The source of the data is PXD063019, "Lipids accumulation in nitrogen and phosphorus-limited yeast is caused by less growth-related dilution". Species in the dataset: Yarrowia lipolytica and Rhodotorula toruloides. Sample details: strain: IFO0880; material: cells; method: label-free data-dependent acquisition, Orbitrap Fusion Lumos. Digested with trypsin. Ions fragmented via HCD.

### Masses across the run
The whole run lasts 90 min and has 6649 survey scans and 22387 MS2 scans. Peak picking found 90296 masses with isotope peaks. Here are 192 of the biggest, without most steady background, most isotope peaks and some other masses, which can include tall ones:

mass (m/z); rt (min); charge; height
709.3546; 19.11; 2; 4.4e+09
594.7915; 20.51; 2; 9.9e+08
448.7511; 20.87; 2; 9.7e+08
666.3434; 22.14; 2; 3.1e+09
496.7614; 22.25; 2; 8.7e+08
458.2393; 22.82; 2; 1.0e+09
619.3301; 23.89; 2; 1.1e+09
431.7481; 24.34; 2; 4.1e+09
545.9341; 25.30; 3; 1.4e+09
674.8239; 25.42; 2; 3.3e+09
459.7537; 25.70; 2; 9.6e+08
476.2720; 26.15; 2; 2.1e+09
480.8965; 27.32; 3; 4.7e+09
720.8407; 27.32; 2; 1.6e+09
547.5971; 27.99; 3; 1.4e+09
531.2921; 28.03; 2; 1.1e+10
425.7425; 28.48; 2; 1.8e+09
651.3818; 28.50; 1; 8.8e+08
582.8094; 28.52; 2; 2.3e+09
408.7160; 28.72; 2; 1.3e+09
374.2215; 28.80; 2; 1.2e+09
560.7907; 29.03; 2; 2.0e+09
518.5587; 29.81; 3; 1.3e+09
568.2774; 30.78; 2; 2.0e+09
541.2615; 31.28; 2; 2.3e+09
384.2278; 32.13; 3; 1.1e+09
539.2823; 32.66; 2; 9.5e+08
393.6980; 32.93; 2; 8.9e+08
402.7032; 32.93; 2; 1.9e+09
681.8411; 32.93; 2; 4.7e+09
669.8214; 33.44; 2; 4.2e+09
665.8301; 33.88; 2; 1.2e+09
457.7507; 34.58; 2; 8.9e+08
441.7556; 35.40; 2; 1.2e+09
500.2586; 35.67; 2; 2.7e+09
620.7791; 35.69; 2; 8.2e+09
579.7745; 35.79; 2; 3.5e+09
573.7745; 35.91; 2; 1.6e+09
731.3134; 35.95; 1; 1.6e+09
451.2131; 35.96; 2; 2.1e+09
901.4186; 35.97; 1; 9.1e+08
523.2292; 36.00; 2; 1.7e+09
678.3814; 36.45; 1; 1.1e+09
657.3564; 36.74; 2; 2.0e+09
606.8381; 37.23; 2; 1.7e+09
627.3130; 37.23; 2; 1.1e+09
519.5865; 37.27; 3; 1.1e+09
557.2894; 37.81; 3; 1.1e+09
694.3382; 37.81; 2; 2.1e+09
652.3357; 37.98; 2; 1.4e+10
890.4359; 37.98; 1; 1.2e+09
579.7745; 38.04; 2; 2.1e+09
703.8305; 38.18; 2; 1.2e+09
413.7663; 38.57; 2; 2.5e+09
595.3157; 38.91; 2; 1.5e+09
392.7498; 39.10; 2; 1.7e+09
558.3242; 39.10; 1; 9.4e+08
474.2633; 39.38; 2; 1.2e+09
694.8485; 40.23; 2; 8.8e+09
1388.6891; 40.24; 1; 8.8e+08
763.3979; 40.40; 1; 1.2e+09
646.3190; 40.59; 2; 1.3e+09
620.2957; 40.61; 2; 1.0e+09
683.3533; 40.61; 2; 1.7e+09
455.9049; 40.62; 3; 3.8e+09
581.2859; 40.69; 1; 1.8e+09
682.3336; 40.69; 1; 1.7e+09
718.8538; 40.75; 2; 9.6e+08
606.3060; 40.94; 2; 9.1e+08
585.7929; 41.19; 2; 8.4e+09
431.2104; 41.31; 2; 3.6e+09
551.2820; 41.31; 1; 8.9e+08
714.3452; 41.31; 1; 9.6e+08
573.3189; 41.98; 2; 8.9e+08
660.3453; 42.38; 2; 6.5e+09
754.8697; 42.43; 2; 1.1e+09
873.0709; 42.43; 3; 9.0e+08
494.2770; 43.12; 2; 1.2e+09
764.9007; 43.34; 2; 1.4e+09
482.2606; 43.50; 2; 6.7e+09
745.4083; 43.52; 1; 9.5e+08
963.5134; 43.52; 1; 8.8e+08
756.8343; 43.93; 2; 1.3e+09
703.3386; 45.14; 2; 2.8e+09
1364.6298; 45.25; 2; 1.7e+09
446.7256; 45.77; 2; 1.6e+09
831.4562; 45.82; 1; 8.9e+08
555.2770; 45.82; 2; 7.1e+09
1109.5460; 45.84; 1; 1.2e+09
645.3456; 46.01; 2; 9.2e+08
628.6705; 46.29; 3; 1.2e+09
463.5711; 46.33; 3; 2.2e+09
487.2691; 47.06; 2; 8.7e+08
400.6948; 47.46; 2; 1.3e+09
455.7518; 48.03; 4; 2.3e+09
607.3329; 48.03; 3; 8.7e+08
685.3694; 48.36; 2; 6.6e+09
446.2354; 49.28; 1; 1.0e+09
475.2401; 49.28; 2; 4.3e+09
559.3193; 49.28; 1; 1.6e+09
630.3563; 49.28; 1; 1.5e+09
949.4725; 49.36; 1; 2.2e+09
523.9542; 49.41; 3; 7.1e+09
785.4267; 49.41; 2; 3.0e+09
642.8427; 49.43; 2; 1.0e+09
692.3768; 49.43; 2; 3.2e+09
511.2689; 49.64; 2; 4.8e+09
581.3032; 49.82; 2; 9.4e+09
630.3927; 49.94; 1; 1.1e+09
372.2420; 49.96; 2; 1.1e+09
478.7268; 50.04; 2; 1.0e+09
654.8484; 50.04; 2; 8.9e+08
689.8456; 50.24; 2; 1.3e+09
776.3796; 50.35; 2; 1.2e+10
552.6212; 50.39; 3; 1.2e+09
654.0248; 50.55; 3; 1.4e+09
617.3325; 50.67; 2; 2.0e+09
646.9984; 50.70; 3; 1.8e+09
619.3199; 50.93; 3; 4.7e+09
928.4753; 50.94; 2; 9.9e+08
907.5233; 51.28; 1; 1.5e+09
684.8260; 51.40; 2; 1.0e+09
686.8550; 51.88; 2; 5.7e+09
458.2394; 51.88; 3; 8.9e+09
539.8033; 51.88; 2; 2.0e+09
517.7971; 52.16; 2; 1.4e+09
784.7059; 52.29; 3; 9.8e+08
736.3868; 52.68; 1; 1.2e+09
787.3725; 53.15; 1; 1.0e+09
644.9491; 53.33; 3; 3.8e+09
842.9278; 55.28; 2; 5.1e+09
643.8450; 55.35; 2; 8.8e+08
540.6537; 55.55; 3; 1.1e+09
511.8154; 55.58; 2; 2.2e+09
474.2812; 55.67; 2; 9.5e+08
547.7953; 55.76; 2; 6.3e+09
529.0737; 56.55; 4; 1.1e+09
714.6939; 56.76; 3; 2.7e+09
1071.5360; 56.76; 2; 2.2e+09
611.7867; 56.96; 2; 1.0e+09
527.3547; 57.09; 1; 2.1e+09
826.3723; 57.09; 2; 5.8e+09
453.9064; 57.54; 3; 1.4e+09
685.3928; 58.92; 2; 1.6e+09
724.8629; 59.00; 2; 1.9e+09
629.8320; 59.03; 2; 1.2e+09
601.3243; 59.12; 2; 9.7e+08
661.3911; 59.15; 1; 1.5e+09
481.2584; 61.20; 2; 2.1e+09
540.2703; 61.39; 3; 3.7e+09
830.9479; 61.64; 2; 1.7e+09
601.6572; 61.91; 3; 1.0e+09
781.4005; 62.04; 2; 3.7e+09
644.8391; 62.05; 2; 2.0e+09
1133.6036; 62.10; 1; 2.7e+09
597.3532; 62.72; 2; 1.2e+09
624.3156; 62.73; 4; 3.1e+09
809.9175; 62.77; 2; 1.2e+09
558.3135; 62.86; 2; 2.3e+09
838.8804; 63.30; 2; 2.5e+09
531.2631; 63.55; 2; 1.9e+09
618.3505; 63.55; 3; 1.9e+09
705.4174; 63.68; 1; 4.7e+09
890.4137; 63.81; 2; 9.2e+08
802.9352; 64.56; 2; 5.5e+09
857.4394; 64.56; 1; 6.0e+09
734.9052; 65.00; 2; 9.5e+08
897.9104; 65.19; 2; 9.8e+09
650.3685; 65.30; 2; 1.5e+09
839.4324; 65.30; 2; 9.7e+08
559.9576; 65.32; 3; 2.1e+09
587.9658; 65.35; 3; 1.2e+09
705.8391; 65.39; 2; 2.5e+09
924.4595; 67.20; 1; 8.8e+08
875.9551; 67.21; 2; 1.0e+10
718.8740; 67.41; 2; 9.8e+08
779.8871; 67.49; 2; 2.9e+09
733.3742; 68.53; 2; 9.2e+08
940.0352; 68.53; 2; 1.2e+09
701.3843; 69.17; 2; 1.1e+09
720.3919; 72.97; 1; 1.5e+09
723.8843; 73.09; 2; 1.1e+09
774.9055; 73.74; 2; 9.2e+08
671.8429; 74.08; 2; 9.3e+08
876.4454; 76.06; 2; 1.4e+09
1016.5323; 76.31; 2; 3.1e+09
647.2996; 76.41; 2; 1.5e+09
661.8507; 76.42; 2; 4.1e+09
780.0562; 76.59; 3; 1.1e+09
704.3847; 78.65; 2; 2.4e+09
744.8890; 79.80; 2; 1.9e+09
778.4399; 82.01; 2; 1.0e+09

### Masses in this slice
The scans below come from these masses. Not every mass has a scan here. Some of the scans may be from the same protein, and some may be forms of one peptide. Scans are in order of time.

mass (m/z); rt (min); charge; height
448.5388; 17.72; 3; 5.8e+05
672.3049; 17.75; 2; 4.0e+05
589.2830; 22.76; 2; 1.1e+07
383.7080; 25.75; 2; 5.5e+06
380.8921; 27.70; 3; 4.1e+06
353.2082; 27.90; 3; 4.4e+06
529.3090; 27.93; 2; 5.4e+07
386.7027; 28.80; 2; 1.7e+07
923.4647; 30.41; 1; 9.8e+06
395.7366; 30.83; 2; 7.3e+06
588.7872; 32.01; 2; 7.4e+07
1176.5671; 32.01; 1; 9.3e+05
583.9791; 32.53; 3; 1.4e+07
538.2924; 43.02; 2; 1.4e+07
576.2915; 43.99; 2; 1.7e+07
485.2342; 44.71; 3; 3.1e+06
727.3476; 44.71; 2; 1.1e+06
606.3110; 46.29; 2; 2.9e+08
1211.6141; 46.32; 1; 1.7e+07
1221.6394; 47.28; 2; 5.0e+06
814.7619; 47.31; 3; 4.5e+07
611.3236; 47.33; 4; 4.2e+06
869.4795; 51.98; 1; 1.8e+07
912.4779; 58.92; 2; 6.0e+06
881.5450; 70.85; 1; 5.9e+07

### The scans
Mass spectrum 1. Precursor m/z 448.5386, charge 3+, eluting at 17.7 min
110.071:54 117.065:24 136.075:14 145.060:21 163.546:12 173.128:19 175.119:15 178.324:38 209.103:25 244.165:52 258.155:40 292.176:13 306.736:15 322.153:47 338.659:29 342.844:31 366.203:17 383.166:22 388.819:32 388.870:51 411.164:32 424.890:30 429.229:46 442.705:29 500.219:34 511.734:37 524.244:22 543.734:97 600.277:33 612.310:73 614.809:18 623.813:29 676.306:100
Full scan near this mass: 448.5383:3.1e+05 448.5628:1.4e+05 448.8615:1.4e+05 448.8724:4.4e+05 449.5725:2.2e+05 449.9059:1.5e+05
Rank 1: GSLSDAHPAADM[Oxidation]R
Posterior probability: 0.99
Assigned peaks: y6 676.306 | y10++ 543.734 | y6-CH4SO 612.310 | immonium H 110.071 | y2 322.153 | y2-CH4SO 258.155 | b11++ 511.734 | y9++ 500.219 | y11++ 600.277 | int(SDAH) 411.164 | y8++ 442.705 | y6++ 338.659 | int(AH) 209.103 | a2 117.065 | b2 145.060 | y1 175.119

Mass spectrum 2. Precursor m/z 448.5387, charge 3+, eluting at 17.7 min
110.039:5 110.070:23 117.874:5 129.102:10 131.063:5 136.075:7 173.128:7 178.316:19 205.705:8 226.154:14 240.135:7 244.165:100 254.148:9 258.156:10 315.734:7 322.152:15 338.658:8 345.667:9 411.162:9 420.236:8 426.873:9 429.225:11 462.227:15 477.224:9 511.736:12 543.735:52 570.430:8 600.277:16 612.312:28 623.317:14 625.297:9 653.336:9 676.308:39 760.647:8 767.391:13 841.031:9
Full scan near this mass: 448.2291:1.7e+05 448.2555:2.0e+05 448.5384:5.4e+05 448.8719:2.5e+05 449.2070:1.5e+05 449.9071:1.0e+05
Same precursor as scan 1 and at about the same time. Shared peaks include scan 1's b11++, y2, y6, y6++, y10++ and y11++.
Rank 1: GSLSDAHPAADM[Oxidation]R
Posterior probability: 0.90
Assigned peaks: y10++ 543.735 | y6 676.308 | y6-CH4SO 612.312 | immonium H 110.070 | y11++ 600.277 | y2 322.152 | b11++ 511.736 | y2-CH4SO 258.156 | int(SDAH) 411.162 | y6++ 338.658 | b3-H2O 240.135

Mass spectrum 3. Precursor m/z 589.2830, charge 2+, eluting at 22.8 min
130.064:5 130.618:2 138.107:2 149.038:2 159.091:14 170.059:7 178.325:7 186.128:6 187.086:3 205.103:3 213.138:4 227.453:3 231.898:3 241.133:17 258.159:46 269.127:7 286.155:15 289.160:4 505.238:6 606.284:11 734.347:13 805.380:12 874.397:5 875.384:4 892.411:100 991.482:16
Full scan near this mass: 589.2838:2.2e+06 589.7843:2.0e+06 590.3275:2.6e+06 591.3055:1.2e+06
Rank 1: WVSAQTSENR
Posterior probability: 0.99
Assigned peaks: y8 892.411 | a2 258.159 | y9 991.482 | b2 286.155 | immonium W 159.091 | y6 734.347 | y7 805.380 | y5 606.284 | y4 505.238 | y8-H2O 874.397 | y2 289.160 | y8-NH3 875.384

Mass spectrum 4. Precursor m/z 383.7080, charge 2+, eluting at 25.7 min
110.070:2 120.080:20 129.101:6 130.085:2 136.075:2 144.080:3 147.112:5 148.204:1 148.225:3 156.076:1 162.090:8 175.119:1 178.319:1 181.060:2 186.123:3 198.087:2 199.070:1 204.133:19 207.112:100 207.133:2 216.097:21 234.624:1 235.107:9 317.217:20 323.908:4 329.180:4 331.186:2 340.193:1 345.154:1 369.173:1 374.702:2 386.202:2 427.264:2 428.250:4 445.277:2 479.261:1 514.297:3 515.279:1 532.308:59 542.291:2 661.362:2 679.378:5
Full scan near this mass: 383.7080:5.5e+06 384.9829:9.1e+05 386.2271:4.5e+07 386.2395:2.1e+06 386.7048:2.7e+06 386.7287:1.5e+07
Rank 1: SFSQIGK
Posterior probability: 0.99
Assigned peaks: a2 207.112 | y5 532.308 | int(SQ) 216.097 | y3 317.217 | immonium F 120.080 | y2 204.133 | b2 235.107 | y1-H2O 129.101 | y6 679.378 | y1 147.112 | int(SQI) 329.180 | y4-NH3 428.250 | y2-H2O 186.123 | y5-H2O 514.297 | prec-H2O++ 374.702 | y4 445.277 | y1-NH3 130.085 | y6-H2O++ 331.186 | y6-H2O 661.362 | int(SQIG) 386.202 | int(SQ-H2O) 198.087 | y4-H2O 427.264 | y6++ 340.193 | y5-NH3 515.279

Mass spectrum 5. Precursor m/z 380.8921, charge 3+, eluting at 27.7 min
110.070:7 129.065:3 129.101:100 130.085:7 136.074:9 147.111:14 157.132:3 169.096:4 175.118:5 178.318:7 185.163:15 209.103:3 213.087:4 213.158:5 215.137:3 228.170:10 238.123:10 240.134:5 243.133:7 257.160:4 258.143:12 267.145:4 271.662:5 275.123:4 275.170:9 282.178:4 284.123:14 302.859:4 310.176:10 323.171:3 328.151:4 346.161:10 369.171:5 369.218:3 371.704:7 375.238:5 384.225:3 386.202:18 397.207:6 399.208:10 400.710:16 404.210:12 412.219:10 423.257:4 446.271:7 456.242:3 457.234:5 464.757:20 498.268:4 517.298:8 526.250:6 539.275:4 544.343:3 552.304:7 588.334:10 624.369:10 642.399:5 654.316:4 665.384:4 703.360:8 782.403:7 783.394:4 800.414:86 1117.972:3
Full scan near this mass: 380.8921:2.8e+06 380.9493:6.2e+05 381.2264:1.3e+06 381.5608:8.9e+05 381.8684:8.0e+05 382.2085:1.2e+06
Rank 1: LVKPDAIEQK
Posterior probability: 0.99
Assigned peaks: y1-H2O 129.101 | y7 800.414 | y8++ 464.757 | y3-H2O 386.202 | y7++ 400.710 | a2 185.163 | y1 147.111 | int(PDA) 284.123 | y3 404.210 | y2-NH3 258.143 | y5 588.334 | b6 624.369 | int(KPDA) 412.219 | int(VK) 228.170 | y8+++ 310.176 | y2 275.170 | y6 703.360 | y4 517.298 | y1-NH3 130.085 | int(IE) 243.133 | y7-H2O 782.403 | int(PDAIE) 526.250 | int(PDAI) 397.207 | b2 213.158 | y2-H2O 257.160 | y7-NH3 783.394 | int(PD) 213.087 | y8-NH3++ 456.242 | int(IE-CO) 215.137

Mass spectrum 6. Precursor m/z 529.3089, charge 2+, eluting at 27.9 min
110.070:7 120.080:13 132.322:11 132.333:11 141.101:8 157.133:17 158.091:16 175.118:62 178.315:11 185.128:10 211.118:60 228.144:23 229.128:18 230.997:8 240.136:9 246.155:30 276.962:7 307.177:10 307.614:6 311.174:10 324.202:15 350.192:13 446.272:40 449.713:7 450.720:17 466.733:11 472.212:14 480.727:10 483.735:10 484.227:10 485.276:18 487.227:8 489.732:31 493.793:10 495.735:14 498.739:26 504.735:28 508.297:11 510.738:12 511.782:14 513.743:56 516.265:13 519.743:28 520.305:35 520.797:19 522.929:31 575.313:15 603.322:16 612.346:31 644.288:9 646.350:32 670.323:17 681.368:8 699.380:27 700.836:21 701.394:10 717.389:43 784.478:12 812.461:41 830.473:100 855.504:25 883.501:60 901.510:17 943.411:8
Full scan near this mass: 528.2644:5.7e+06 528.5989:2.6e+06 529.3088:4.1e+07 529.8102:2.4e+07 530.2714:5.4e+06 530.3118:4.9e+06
Rank 1: ARLAAESLAR
Posterior probability: 0.99
Assigned peaks: y8 830.473 | y1 175.118 | b9 883.501 | b2-NH3 211.118 | y7 717.389 | b8 812.461 | y4 446.272 | prec-H2O++ 520.305 | y6 646.350 | b6 612.346 | y2 246.155 | b7 699.380 | a9 855.504 | b2 228.144 | prec-NH3++ 520.797 | y2-NH3 229.128 | y9-NH3++ 485.276 | int(LA-CO) 157.133 | y1-NH3 158.091 | b3-NH3 324.202 | y5 575.313 | b7++ 350.192 | y9++ 493.793 | int(LA) 185.128 | b7-H2O 681.368

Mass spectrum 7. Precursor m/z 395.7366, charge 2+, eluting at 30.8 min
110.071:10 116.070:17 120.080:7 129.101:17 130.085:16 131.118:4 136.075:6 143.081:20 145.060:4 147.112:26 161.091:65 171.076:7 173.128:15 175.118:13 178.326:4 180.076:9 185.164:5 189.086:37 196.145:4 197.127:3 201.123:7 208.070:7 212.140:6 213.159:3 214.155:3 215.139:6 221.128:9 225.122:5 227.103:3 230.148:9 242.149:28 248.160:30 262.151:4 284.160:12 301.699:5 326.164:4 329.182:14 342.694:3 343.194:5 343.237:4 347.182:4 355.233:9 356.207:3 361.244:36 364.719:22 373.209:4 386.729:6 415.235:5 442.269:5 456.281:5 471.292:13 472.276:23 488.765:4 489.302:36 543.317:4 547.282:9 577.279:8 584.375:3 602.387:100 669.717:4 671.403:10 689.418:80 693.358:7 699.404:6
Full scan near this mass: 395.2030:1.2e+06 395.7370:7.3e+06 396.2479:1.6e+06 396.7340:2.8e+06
Rank 1: TSLQLTK
Posterior probability: 0.90
Assigned peaks: y5 602.387 | y6 689.418 | a2 161.091 | b2 189.086 | y4 489.302 | y3 361.244 | y2 248.160 | int(LQ) 242.149 | y1 147.112 | y4-NH3 472.276 | y1-H2O 129.101 | y1-NH3 130.085 | int(SL-CO) 173.128 | int(SLQ) 329.182 | y4-H2O 471.292 | b3-H2O 284.160 | y6-H2O 671.403 | int(LQL) 355.233 | y2-H2O 230.148 | b2-H2O 171.076 | int(SL) 201.123 | int(LT) 215.139 | prec-H2O++ 386.729 | int(QLT) 343.194 | y5++ 301.699 | int(LQLT) 456.281 | y3-H2O 343.237 | b5 543.317 | y5-H2O 584.375 | int(LQ-CO) 214.155 | int(LT-H2O) 197.127

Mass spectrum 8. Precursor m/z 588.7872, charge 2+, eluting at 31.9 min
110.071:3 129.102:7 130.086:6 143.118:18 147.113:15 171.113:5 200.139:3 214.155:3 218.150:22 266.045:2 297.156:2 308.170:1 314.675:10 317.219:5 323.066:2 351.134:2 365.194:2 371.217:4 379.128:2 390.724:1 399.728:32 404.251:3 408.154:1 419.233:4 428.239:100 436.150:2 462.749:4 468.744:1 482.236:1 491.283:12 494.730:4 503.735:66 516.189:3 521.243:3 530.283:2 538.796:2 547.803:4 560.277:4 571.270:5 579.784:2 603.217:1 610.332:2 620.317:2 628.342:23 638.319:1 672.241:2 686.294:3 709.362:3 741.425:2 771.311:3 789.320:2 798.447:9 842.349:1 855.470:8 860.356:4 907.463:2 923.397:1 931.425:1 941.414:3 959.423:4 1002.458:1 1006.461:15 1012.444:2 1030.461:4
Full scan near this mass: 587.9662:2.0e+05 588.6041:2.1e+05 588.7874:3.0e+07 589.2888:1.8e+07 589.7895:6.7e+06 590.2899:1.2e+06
Rank 1: GLC[Trioxidation]GGIHSSVAK
Posterior probability: 0.90
Assigned peaks: y9++ 428.239 | y10++ 503.735 | y8++ 399.728 | y6 628.342 | y2 218.150 | a2 143.118 | y10 1006.461 | y1 147.113 | y5 491.283 | y6++ 314.675 | y8 798.447 | y9 855.470 | y1-H2O 129.102 | y1-NH3 130.086 | y3 317.219 | b2 171.113 | b10 959.423 | y10-H2O++ 494.730 | b9 860.356 | b11 1030.461 | y11++ 560.277 | y7++ 371.217 | y9-H2O++ 419.233 | y4 404.251 | immonium H 110.071 | b7 686.294 | y2-H2O 200.139 | b10-H2O 941.414 | y6-H2O 610.332 | int(GGIH) 365.194 | prec-H2O++ 579.784 | a4 351.134 | b5 436.150 | y7 741.425 | b11-H2O 1012.444 | b4 379.128 | int(C[Trioxidation]GG) 266.045 | b9-H2O 842.349 | a10 931.425 | int(GIH) 308.170 | y8-H2O++ 390.724 | a5 408.154

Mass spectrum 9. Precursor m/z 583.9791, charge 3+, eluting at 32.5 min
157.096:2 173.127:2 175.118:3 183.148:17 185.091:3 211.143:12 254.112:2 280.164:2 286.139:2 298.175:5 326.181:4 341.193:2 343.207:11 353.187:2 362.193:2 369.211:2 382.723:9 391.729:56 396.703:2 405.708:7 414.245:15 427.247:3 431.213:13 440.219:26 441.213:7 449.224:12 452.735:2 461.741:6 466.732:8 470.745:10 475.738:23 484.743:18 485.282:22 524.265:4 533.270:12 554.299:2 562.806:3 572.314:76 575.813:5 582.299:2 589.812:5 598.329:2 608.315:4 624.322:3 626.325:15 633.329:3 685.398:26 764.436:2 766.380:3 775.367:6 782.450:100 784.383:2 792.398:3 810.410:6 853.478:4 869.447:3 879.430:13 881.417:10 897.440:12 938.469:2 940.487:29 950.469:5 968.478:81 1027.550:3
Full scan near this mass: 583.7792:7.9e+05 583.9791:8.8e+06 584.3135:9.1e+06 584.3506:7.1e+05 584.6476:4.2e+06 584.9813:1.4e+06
Rank 1: PSRPSTPSSAPLSAAPAR
Posterior probability: 0.99
Assigned peaks: y8 782.450 | b10 968.478 | y6 572.314 | y8++ 391.729 | a10 940.487 | y7 685.398 | b9-H2O++ 440.219 | b10-H2O++ 475.738 | y5 485.282 | b10++ 484.743 | int(PL-CO) 183.148 | y4 414.245 | b6 626.325 | b9-H2O 879.430 | b11++ 533.270 | int(PL) 211.143 | b9 897.440 | b9++ 449.224 | y3 343.207 | y8-H2O++ 382.723 | b8++ 405.708 | b8 810.410 | int(PLS) 298.175 | b10-H2O 950.469 | b12++ 589.812 | b6-H2O 608.315 | y3-NH3 326.181 | b11-H2O++ 524.265 | y1 175.118 | b2 185.091 | b13++ 633.329 | y9++ 427.247 | b8-H2O 792.398 | y12++ 562.806 | b13-H2O++ 624.322 | y11 1027.550 | a9 869.447 | b8-H2O++ 396.703 | b3 341.193 | b7++ 362.193 | int(PLS-H2O) 280.164 | y8-H2O 764.436 | a6 598.329 | a2 157.096 | int(PST) 286.139 | b7-H2O++ 353.187 | int(SAPL) 369.211 | y6-H2O 554.299

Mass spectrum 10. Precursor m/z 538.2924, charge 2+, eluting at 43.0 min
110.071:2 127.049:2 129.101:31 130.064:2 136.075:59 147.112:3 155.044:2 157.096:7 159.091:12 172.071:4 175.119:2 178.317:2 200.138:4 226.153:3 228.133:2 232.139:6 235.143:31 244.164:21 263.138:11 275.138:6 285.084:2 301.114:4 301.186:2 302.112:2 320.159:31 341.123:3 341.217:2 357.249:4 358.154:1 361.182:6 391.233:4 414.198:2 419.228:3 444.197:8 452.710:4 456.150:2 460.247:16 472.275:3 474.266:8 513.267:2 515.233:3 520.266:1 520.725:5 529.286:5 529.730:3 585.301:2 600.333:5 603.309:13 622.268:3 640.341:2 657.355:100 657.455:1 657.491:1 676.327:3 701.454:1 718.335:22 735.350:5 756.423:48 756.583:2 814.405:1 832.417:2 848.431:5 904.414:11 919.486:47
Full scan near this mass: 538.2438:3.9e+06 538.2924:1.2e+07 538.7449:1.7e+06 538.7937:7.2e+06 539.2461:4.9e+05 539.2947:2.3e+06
Rank 1: GVYVGQDLPK
Posterior probability: 0.99
Assigned peaks: y6 657.355 | immonium Y 136.075 | y7 756.423 | y8 919.486 | b3 320.159 | a2 129.101 | int(VY-CO) 235.143 | y2 244.164 | y8++ 460.247 | int(VY) 263.138 | b2 157.096 | y5 600.333 | prec-H2O++ 529.286 | y3 357.249 | a4 391.233 | int(GQD) 301.114 | b4 419.228 | y1 147.112 | y2-H2O 226.153 | y4 472.275 | b8 832.417 | int(GQDL) 414.198 | b8-H2O 814.405
Probable co-eluting peptide: GNWDELEGR [z=2] - b2 172.071 | y1 175.119 | y2 232.139 | y3 361.182 | y4 474.266 | y5 603.309 | y6 718.335 | y7 904.414

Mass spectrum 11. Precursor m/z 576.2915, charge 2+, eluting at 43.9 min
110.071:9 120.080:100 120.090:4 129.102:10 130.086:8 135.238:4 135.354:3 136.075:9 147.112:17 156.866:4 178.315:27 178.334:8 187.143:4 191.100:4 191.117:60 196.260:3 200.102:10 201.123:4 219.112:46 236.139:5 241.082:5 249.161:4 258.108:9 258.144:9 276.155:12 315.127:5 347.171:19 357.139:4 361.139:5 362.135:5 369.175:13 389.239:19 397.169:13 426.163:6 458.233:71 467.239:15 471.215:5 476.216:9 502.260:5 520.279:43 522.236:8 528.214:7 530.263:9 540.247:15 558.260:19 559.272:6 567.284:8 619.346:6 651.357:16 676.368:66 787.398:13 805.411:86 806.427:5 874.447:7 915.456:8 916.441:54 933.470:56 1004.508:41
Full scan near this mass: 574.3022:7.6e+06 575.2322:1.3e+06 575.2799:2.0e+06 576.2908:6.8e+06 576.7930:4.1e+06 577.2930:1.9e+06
Rank 1: FAQEGVMLEK
Posterior probability: 0.99
Assigned peaks: immonium F 120.080 | y7 805.411 | y8-H2O++ 458.233 | y6 676.368 | a2 191.117 | y8 933.470 | y8-NH3 916.441 | b2 219.112 | y4 520.279 | y9 1004.508 | b3 347.171 | y3 389.239 | y1 147.112 | y8++ 467.239 | y7-H2O 787.398 | y2 276.155 | y1-H2O 129.102 | int(AQ) 200.102 | y2-H2O 258.144 | int(QE) 258.108 | b4 476.216 | y1-NH3 130.086 | y8-H2O 915.456 | prec-H2O++ 567.284 | y5 619.346 | int(QEG) 315.127

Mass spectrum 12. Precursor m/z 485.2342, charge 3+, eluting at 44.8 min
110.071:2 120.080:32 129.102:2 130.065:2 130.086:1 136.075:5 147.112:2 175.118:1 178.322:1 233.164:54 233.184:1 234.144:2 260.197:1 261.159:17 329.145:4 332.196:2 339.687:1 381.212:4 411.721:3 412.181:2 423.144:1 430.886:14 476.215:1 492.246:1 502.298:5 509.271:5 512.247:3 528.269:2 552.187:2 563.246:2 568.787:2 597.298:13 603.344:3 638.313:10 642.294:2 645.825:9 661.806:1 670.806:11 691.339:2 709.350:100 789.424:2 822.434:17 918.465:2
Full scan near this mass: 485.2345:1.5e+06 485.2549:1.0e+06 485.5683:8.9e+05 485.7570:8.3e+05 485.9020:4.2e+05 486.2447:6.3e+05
Rank 1: LGC[Nethylmaleimide]HEWTGGQIK
Posterior probability: 0.90
Assigned peaks: y11++ 670.806 | y5 502.298 | y6 603.344 | y10++ 642.294 | y1 147.112 | y7 789.424 | y9++ 528.269 | y8 918.465 | immonium H 110.071 | y1-H2O 129.102 | y1-NH3 130.086 | y11-H2O++ 661.806 | y2 260.197
Probable co-eluting peptide: FLAEQFSK [z=2] - y2 234.144 | b2 261.159 | b3 332.196 | y3 381.212 | y4 509.271 | y5 638.313 | y6 709.350 | y7 822.434

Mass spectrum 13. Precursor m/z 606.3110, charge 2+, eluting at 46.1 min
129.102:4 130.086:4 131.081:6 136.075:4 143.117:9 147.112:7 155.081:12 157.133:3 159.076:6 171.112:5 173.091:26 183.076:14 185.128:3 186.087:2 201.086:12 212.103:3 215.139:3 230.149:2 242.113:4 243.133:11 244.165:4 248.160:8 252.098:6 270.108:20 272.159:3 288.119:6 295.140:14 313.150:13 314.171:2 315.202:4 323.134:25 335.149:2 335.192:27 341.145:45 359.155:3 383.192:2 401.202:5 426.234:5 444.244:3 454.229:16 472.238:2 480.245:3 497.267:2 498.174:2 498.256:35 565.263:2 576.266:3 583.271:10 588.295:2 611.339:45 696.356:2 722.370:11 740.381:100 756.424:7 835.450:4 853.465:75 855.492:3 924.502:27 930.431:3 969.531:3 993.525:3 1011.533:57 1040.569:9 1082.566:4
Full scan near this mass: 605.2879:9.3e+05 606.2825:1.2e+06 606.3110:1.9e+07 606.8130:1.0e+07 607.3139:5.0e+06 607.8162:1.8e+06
Rank 1: EASALEIYSTK
Posterior probability: 0.99
Assigned peaks: y6 740.381 | y7 853.465 | y9 1011.533 | b4-H2O 341.145 | y5 611.339 | y4 498.256 | y3 335.192 | y8 924.502 | a2 173.091 | b3-H2O 270.108 | b5-H2O 454.229 | b2-H2O 183.076 | b2 201.086 | int(LE) 243.133 | y6-H2O 722.370 | b6-H2O 583.271 | y2 248.160 | y1 147.112 | int(AS) 159.076 | int(AS-CO) 131.081 | b3 288.119 | int(SALE) 401.202 | y1-H2O 129.102 | y10 1082.566 | y1-NH3 130.086 | y7-H2O 835.450 | immonium Y 136.075 | b4 359.155 | y9-H2O 993.525 | int(AL-CO) 157.133 | int(LE-CO) 215.139 | int(AL) 185.128 | y4-H2O 480.245 | int(SAL) 272.159 | a5 444.244 | int(ALE) 314.171 | y9-H2O++ 497.267 | b7-H2O 696.356 | b5 472.238 | y2-H2O 230.149

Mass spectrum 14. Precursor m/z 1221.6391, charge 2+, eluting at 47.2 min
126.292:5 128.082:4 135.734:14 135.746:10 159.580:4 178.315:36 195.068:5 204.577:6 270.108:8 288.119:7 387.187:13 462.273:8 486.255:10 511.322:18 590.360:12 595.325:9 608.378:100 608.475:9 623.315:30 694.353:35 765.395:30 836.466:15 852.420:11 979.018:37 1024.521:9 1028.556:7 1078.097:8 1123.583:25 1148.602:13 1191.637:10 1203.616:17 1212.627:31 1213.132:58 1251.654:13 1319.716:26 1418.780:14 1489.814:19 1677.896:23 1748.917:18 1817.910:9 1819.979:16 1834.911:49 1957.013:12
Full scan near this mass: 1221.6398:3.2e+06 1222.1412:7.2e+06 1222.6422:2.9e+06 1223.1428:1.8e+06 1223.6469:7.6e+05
Rank 1: ASEVVHAASTAVQQQVNNPPPAVK
Posterior probability: 0.99
Assigned peaks: y6 608.378 | prec-NH3++ 1213.132 | b18 1834.911 | y19++ 979.018 | b7 694.353 | prec-H2O++ 1212.627 | b8 765.395 | b6 623.315 | y12 1319.716 | b12 1123.583 | y16 1677.896 | y14 1489.814 | y5 511.322 | y17 1748.917 | y18 1819.979 | y8 836.466 | y13 1418.780 | b13 1251.654 | b4 387.187 | b23++ 1148.602 | y19 1957.013 | b9 852.420 | y11 1191.637 | b5 486.255 | b18-NH3 1817.910 | b11 1024.521 | a6 595.325 | int(PPPAV) 462.273 | b3-H2O 270.108 | y21++ 1078.097 | y20++ 1028.556 | b3 288.119

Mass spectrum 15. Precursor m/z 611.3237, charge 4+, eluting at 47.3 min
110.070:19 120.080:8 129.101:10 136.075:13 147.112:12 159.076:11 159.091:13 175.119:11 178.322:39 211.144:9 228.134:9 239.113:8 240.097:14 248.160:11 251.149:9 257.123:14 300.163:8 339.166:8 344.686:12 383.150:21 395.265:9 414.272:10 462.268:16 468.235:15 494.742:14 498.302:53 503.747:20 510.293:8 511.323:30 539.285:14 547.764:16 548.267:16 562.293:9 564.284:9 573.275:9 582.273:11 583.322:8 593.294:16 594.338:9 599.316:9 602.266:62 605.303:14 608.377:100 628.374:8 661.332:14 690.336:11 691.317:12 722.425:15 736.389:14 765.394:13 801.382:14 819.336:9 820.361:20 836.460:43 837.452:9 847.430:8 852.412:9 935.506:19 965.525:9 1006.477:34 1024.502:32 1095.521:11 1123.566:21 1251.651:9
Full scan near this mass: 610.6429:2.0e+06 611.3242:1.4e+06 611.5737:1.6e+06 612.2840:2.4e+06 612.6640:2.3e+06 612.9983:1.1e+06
The same neutral mass as scan 14, in a different charge state and at about the same time. The peaks in common include scan 14's b8, b9, b11, b12, b13, y5, y6 and y8.
Rank 1: ASEVVHAASTAVQQQVNNPPPAVK
Posterior probability: 0.99
Assigned peaks: y6 608.377 | y8 836.460 | b11-H2O 1006.477 | b11 1024.502 | y5 511.323 | b12 1123.566 | b11-H2O++ 503.747 | immonium H 110.070 | int(PPPAV) 462.268 | b10-H2O++ 468.235 | y7 722.425 | b6-H2O 605.303 | b8 765.394 | y1 147.112 | b14++ 690.336 | b2 159.076 | y1-H2O 129.101 | y4 414.272 | b13 1251.651 | b12++ 562.293 | b9 852.412

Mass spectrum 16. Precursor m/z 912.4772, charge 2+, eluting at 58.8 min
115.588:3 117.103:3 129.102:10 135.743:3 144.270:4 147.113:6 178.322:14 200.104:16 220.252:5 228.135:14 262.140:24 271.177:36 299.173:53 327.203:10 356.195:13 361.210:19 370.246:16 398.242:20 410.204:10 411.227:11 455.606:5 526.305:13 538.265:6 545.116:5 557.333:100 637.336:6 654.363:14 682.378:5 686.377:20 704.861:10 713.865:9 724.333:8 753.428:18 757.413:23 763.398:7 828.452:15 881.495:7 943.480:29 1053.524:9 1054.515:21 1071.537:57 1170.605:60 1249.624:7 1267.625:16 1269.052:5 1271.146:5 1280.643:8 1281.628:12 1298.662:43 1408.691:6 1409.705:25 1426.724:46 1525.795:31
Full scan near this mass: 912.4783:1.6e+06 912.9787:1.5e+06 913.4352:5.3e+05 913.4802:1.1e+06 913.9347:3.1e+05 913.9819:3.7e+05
Rank 1: AAGVVQQVQDAAQ[Deamidated]PVVDK
Posterior probability: 0.99
Assigned peaks: y5 557.333 | y11 1170.605 | y10 1071.537 | b4 299.173 | y13 1426.724 | y12 1298.662 | a4 271.177 | y14 1525.795 | y9 943.480 | y13-NH3 1409.705 | y2 262.140 | y7 757.413 | y10-NH3 1054.515 | b5 398.242 | y6 686.377 | y3 361.210 | b8 753.428 | b3 200.104 | a5 370.246 | b13 1267.625 | y8 828.452 | b7 654.363 | int(VQ) 228.135 | int(VQQ) 356.195 | b6 526.305 | y12-NH3 1281.628 | int(PVVD) 411.227 | y1-H2O 129.102 | y13-H2O++ 704.861 | int(VVQ) 327.203 | y13++ 713.865 | y10-H2O 1053.524 | y12-H2O 1280.643 | b13-H2O 1249.624 | b9 881.495 | y14++ 763.398 | b7-NH3 637.336 | y1 147.113

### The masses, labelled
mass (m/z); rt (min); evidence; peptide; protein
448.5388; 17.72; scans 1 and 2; GSLSDAHPAADM[Oxidation]R; BY PROTMAP: gi|342319280|gb|EGU11229.1| Serine/arginine repetitive matrix protein 2 [Rhodotorula glutinis ATCC 204091] (A0A0K3C5K5)
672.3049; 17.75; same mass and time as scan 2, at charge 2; GSLSDAHPAADM[Oxidation]R; BY PROTMAP: gi|342319280|gb|EGU11229.1| Serine/arginine repetitive matrix protein 2 [Rhodotorula glutinis ATCC 204091] (A0A0K3C5K5)
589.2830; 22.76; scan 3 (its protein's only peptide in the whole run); WVSAQTSENR; BY PROTMAP: gi|472580356|gb|EMS18166.1| peroxisomal biogenesis factor 5 [Rhodosporidium toruloides NP11] gi|647398419|emb|CDR42278.1| RHTO0S06e12222g1_1 [Rhodosporidium toruloides] (A0A0K3CGR8) (rests on one peptide)
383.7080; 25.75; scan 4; SFSQIGK; ATP synthase subunit gamma (A0A061B2X6)
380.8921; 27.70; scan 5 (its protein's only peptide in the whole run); LVKPDAIEQK; BY PROTMAP: gi|472583336|gb|EMS20979.1| S-adenosylmethionine-dependent methyltransferase [Rhodosporidium toruloides NP11] gi|647401749|emb|CDR48104.1| RHTO0S16e01332g1_1 [Rhodosporidium toruloides] (A0A0K3C9M9) (rests on one peptide)
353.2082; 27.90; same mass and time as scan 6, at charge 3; ARLAAESLAR; BY PROTMAP: gi|342319280|gb|EGU11229.1| Serine/arginine repetitive matrix protein 2 [Rhodotorula glutinis ATCC 204091] (A0A0K3C5K5)
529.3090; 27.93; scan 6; ARLAAESLAR; BY PROTMAP: gi|342319280|gb|EGU11229.1| Serine/arginine repetitive matrix protein 2 [Rhodotorula glutinis ATCC 204091] (A0A0K3C5K5)
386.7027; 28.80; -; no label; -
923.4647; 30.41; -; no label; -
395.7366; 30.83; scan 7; TSLQLTK; -
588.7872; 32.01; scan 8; GLC[Trioxidation]GGIHSSVAK; ATP synthase subunit gamma (A0A061B2X6)
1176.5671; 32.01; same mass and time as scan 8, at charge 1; GLC[Trioxidation]GGIHSSVAK; ATP synthase subunit gamma (A0A061B2X6)
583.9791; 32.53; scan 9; PSRPSTPSSAPLSAAPAR; BY PROTMAP: gi|342319280|gb|EGU11229.1| Serine/arginine repetitive matrix protein 2 [Rhodotorula glutinis ATCC 204091] (A0A0K3C5K5)
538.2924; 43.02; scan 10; GVYVGQDLPK; Adenylosuccinate lyase (A0A511K8K4)
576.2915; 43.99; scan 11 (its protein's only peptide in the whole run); FAQEGVMLEK; Protein DOM34 homolog (A0A0K3CKD3) (rests on one peptide)
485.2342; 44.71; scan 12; LGC[Nethylmaleimide]HEWTGGQIK; Adenylosuccinate lyase (A0A511K8K4)
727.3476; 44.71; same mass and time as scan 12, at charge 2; LGC[Nethylmaleimide]HEWTGGQIK; Adenylosuccinate lyase (A0A511K8K4)
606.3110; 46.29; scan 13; EASALEIYSTK; ATP synthase subunit gamma (A0A061B2X6)
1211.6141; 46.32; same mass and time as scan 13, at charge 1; EASALEIYSTK; ATP synthase subunit gamma (A0A061B2X6)
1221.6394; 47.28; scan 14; ASEVVHAASTAVQQQVNNPPPAVK; BY PROTMAP: gi|342319280|gb|EGU11229.1| Serine/arginine repetitive matrix protein 2 [Rhodotorula glutinis ATCC 204091] (A0A0K3C5K5)
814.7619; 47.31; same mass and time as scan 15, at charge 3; ASEVVHAASTAVQQQVNNPPPAVK; BY PROTMAP: gi|342319280|gb|EGU11229.1| Serine/arginine repetitive matrix protein 2 [Rhodotorula glutinis ATCC 204091] (A0A0K3C5K5)
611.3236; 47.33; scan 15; ASEVVHAASTAVQQQVNNPPPAVK; BY PROTMAP: gi|342319280|gb|EGU11229.1| Serine/arginine repetitive matrix protein 2 [Rhodotorula glutinis ATCC 204091] (A0A0K3C5K5)
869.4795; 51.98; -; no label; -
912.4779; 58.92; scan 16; AAGVVQQVQDAAQ[Deamidated]PVVDK; BY PROTMAP: gi|342319280|gb|EGU11229.1| Serine/arginine repetitive matrix protein 2 [Rhodotorula glutinis ATCC 204091] (A0A0K3C5K5)
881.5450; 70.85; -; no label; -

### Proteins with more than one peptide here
- Scans 1, 2, 6, 9, 14, 15 and 16: 5 peptides of BY PROTMAP: gi|342319280|gb|EGU11229.1| Serine/arginine repetitive matrix protein 2 [Rhodotorula glutinis ATCC 204091] (FGENESH: predicted gene_1.830, A0A0K3C5K5). These scans cover residues 61-102, 162-174, 234-251 and 300-309 of its 350 residues.
- Scans 4, 8 and 13: 3 peptides of ATP synthase subunit gamma (AAT19DRAFT_11958, A0A061B2X6). These scans cover residues 107-118, 159-165 and 204-214 of its 304 residues.
- Scans 10 and 12: 2 peptides of Adenylosuccinate lyase (Rt10032_c02g0705, A0A511K8K4). These scans cover residues 44-55 and 195-204 of its 880 residues.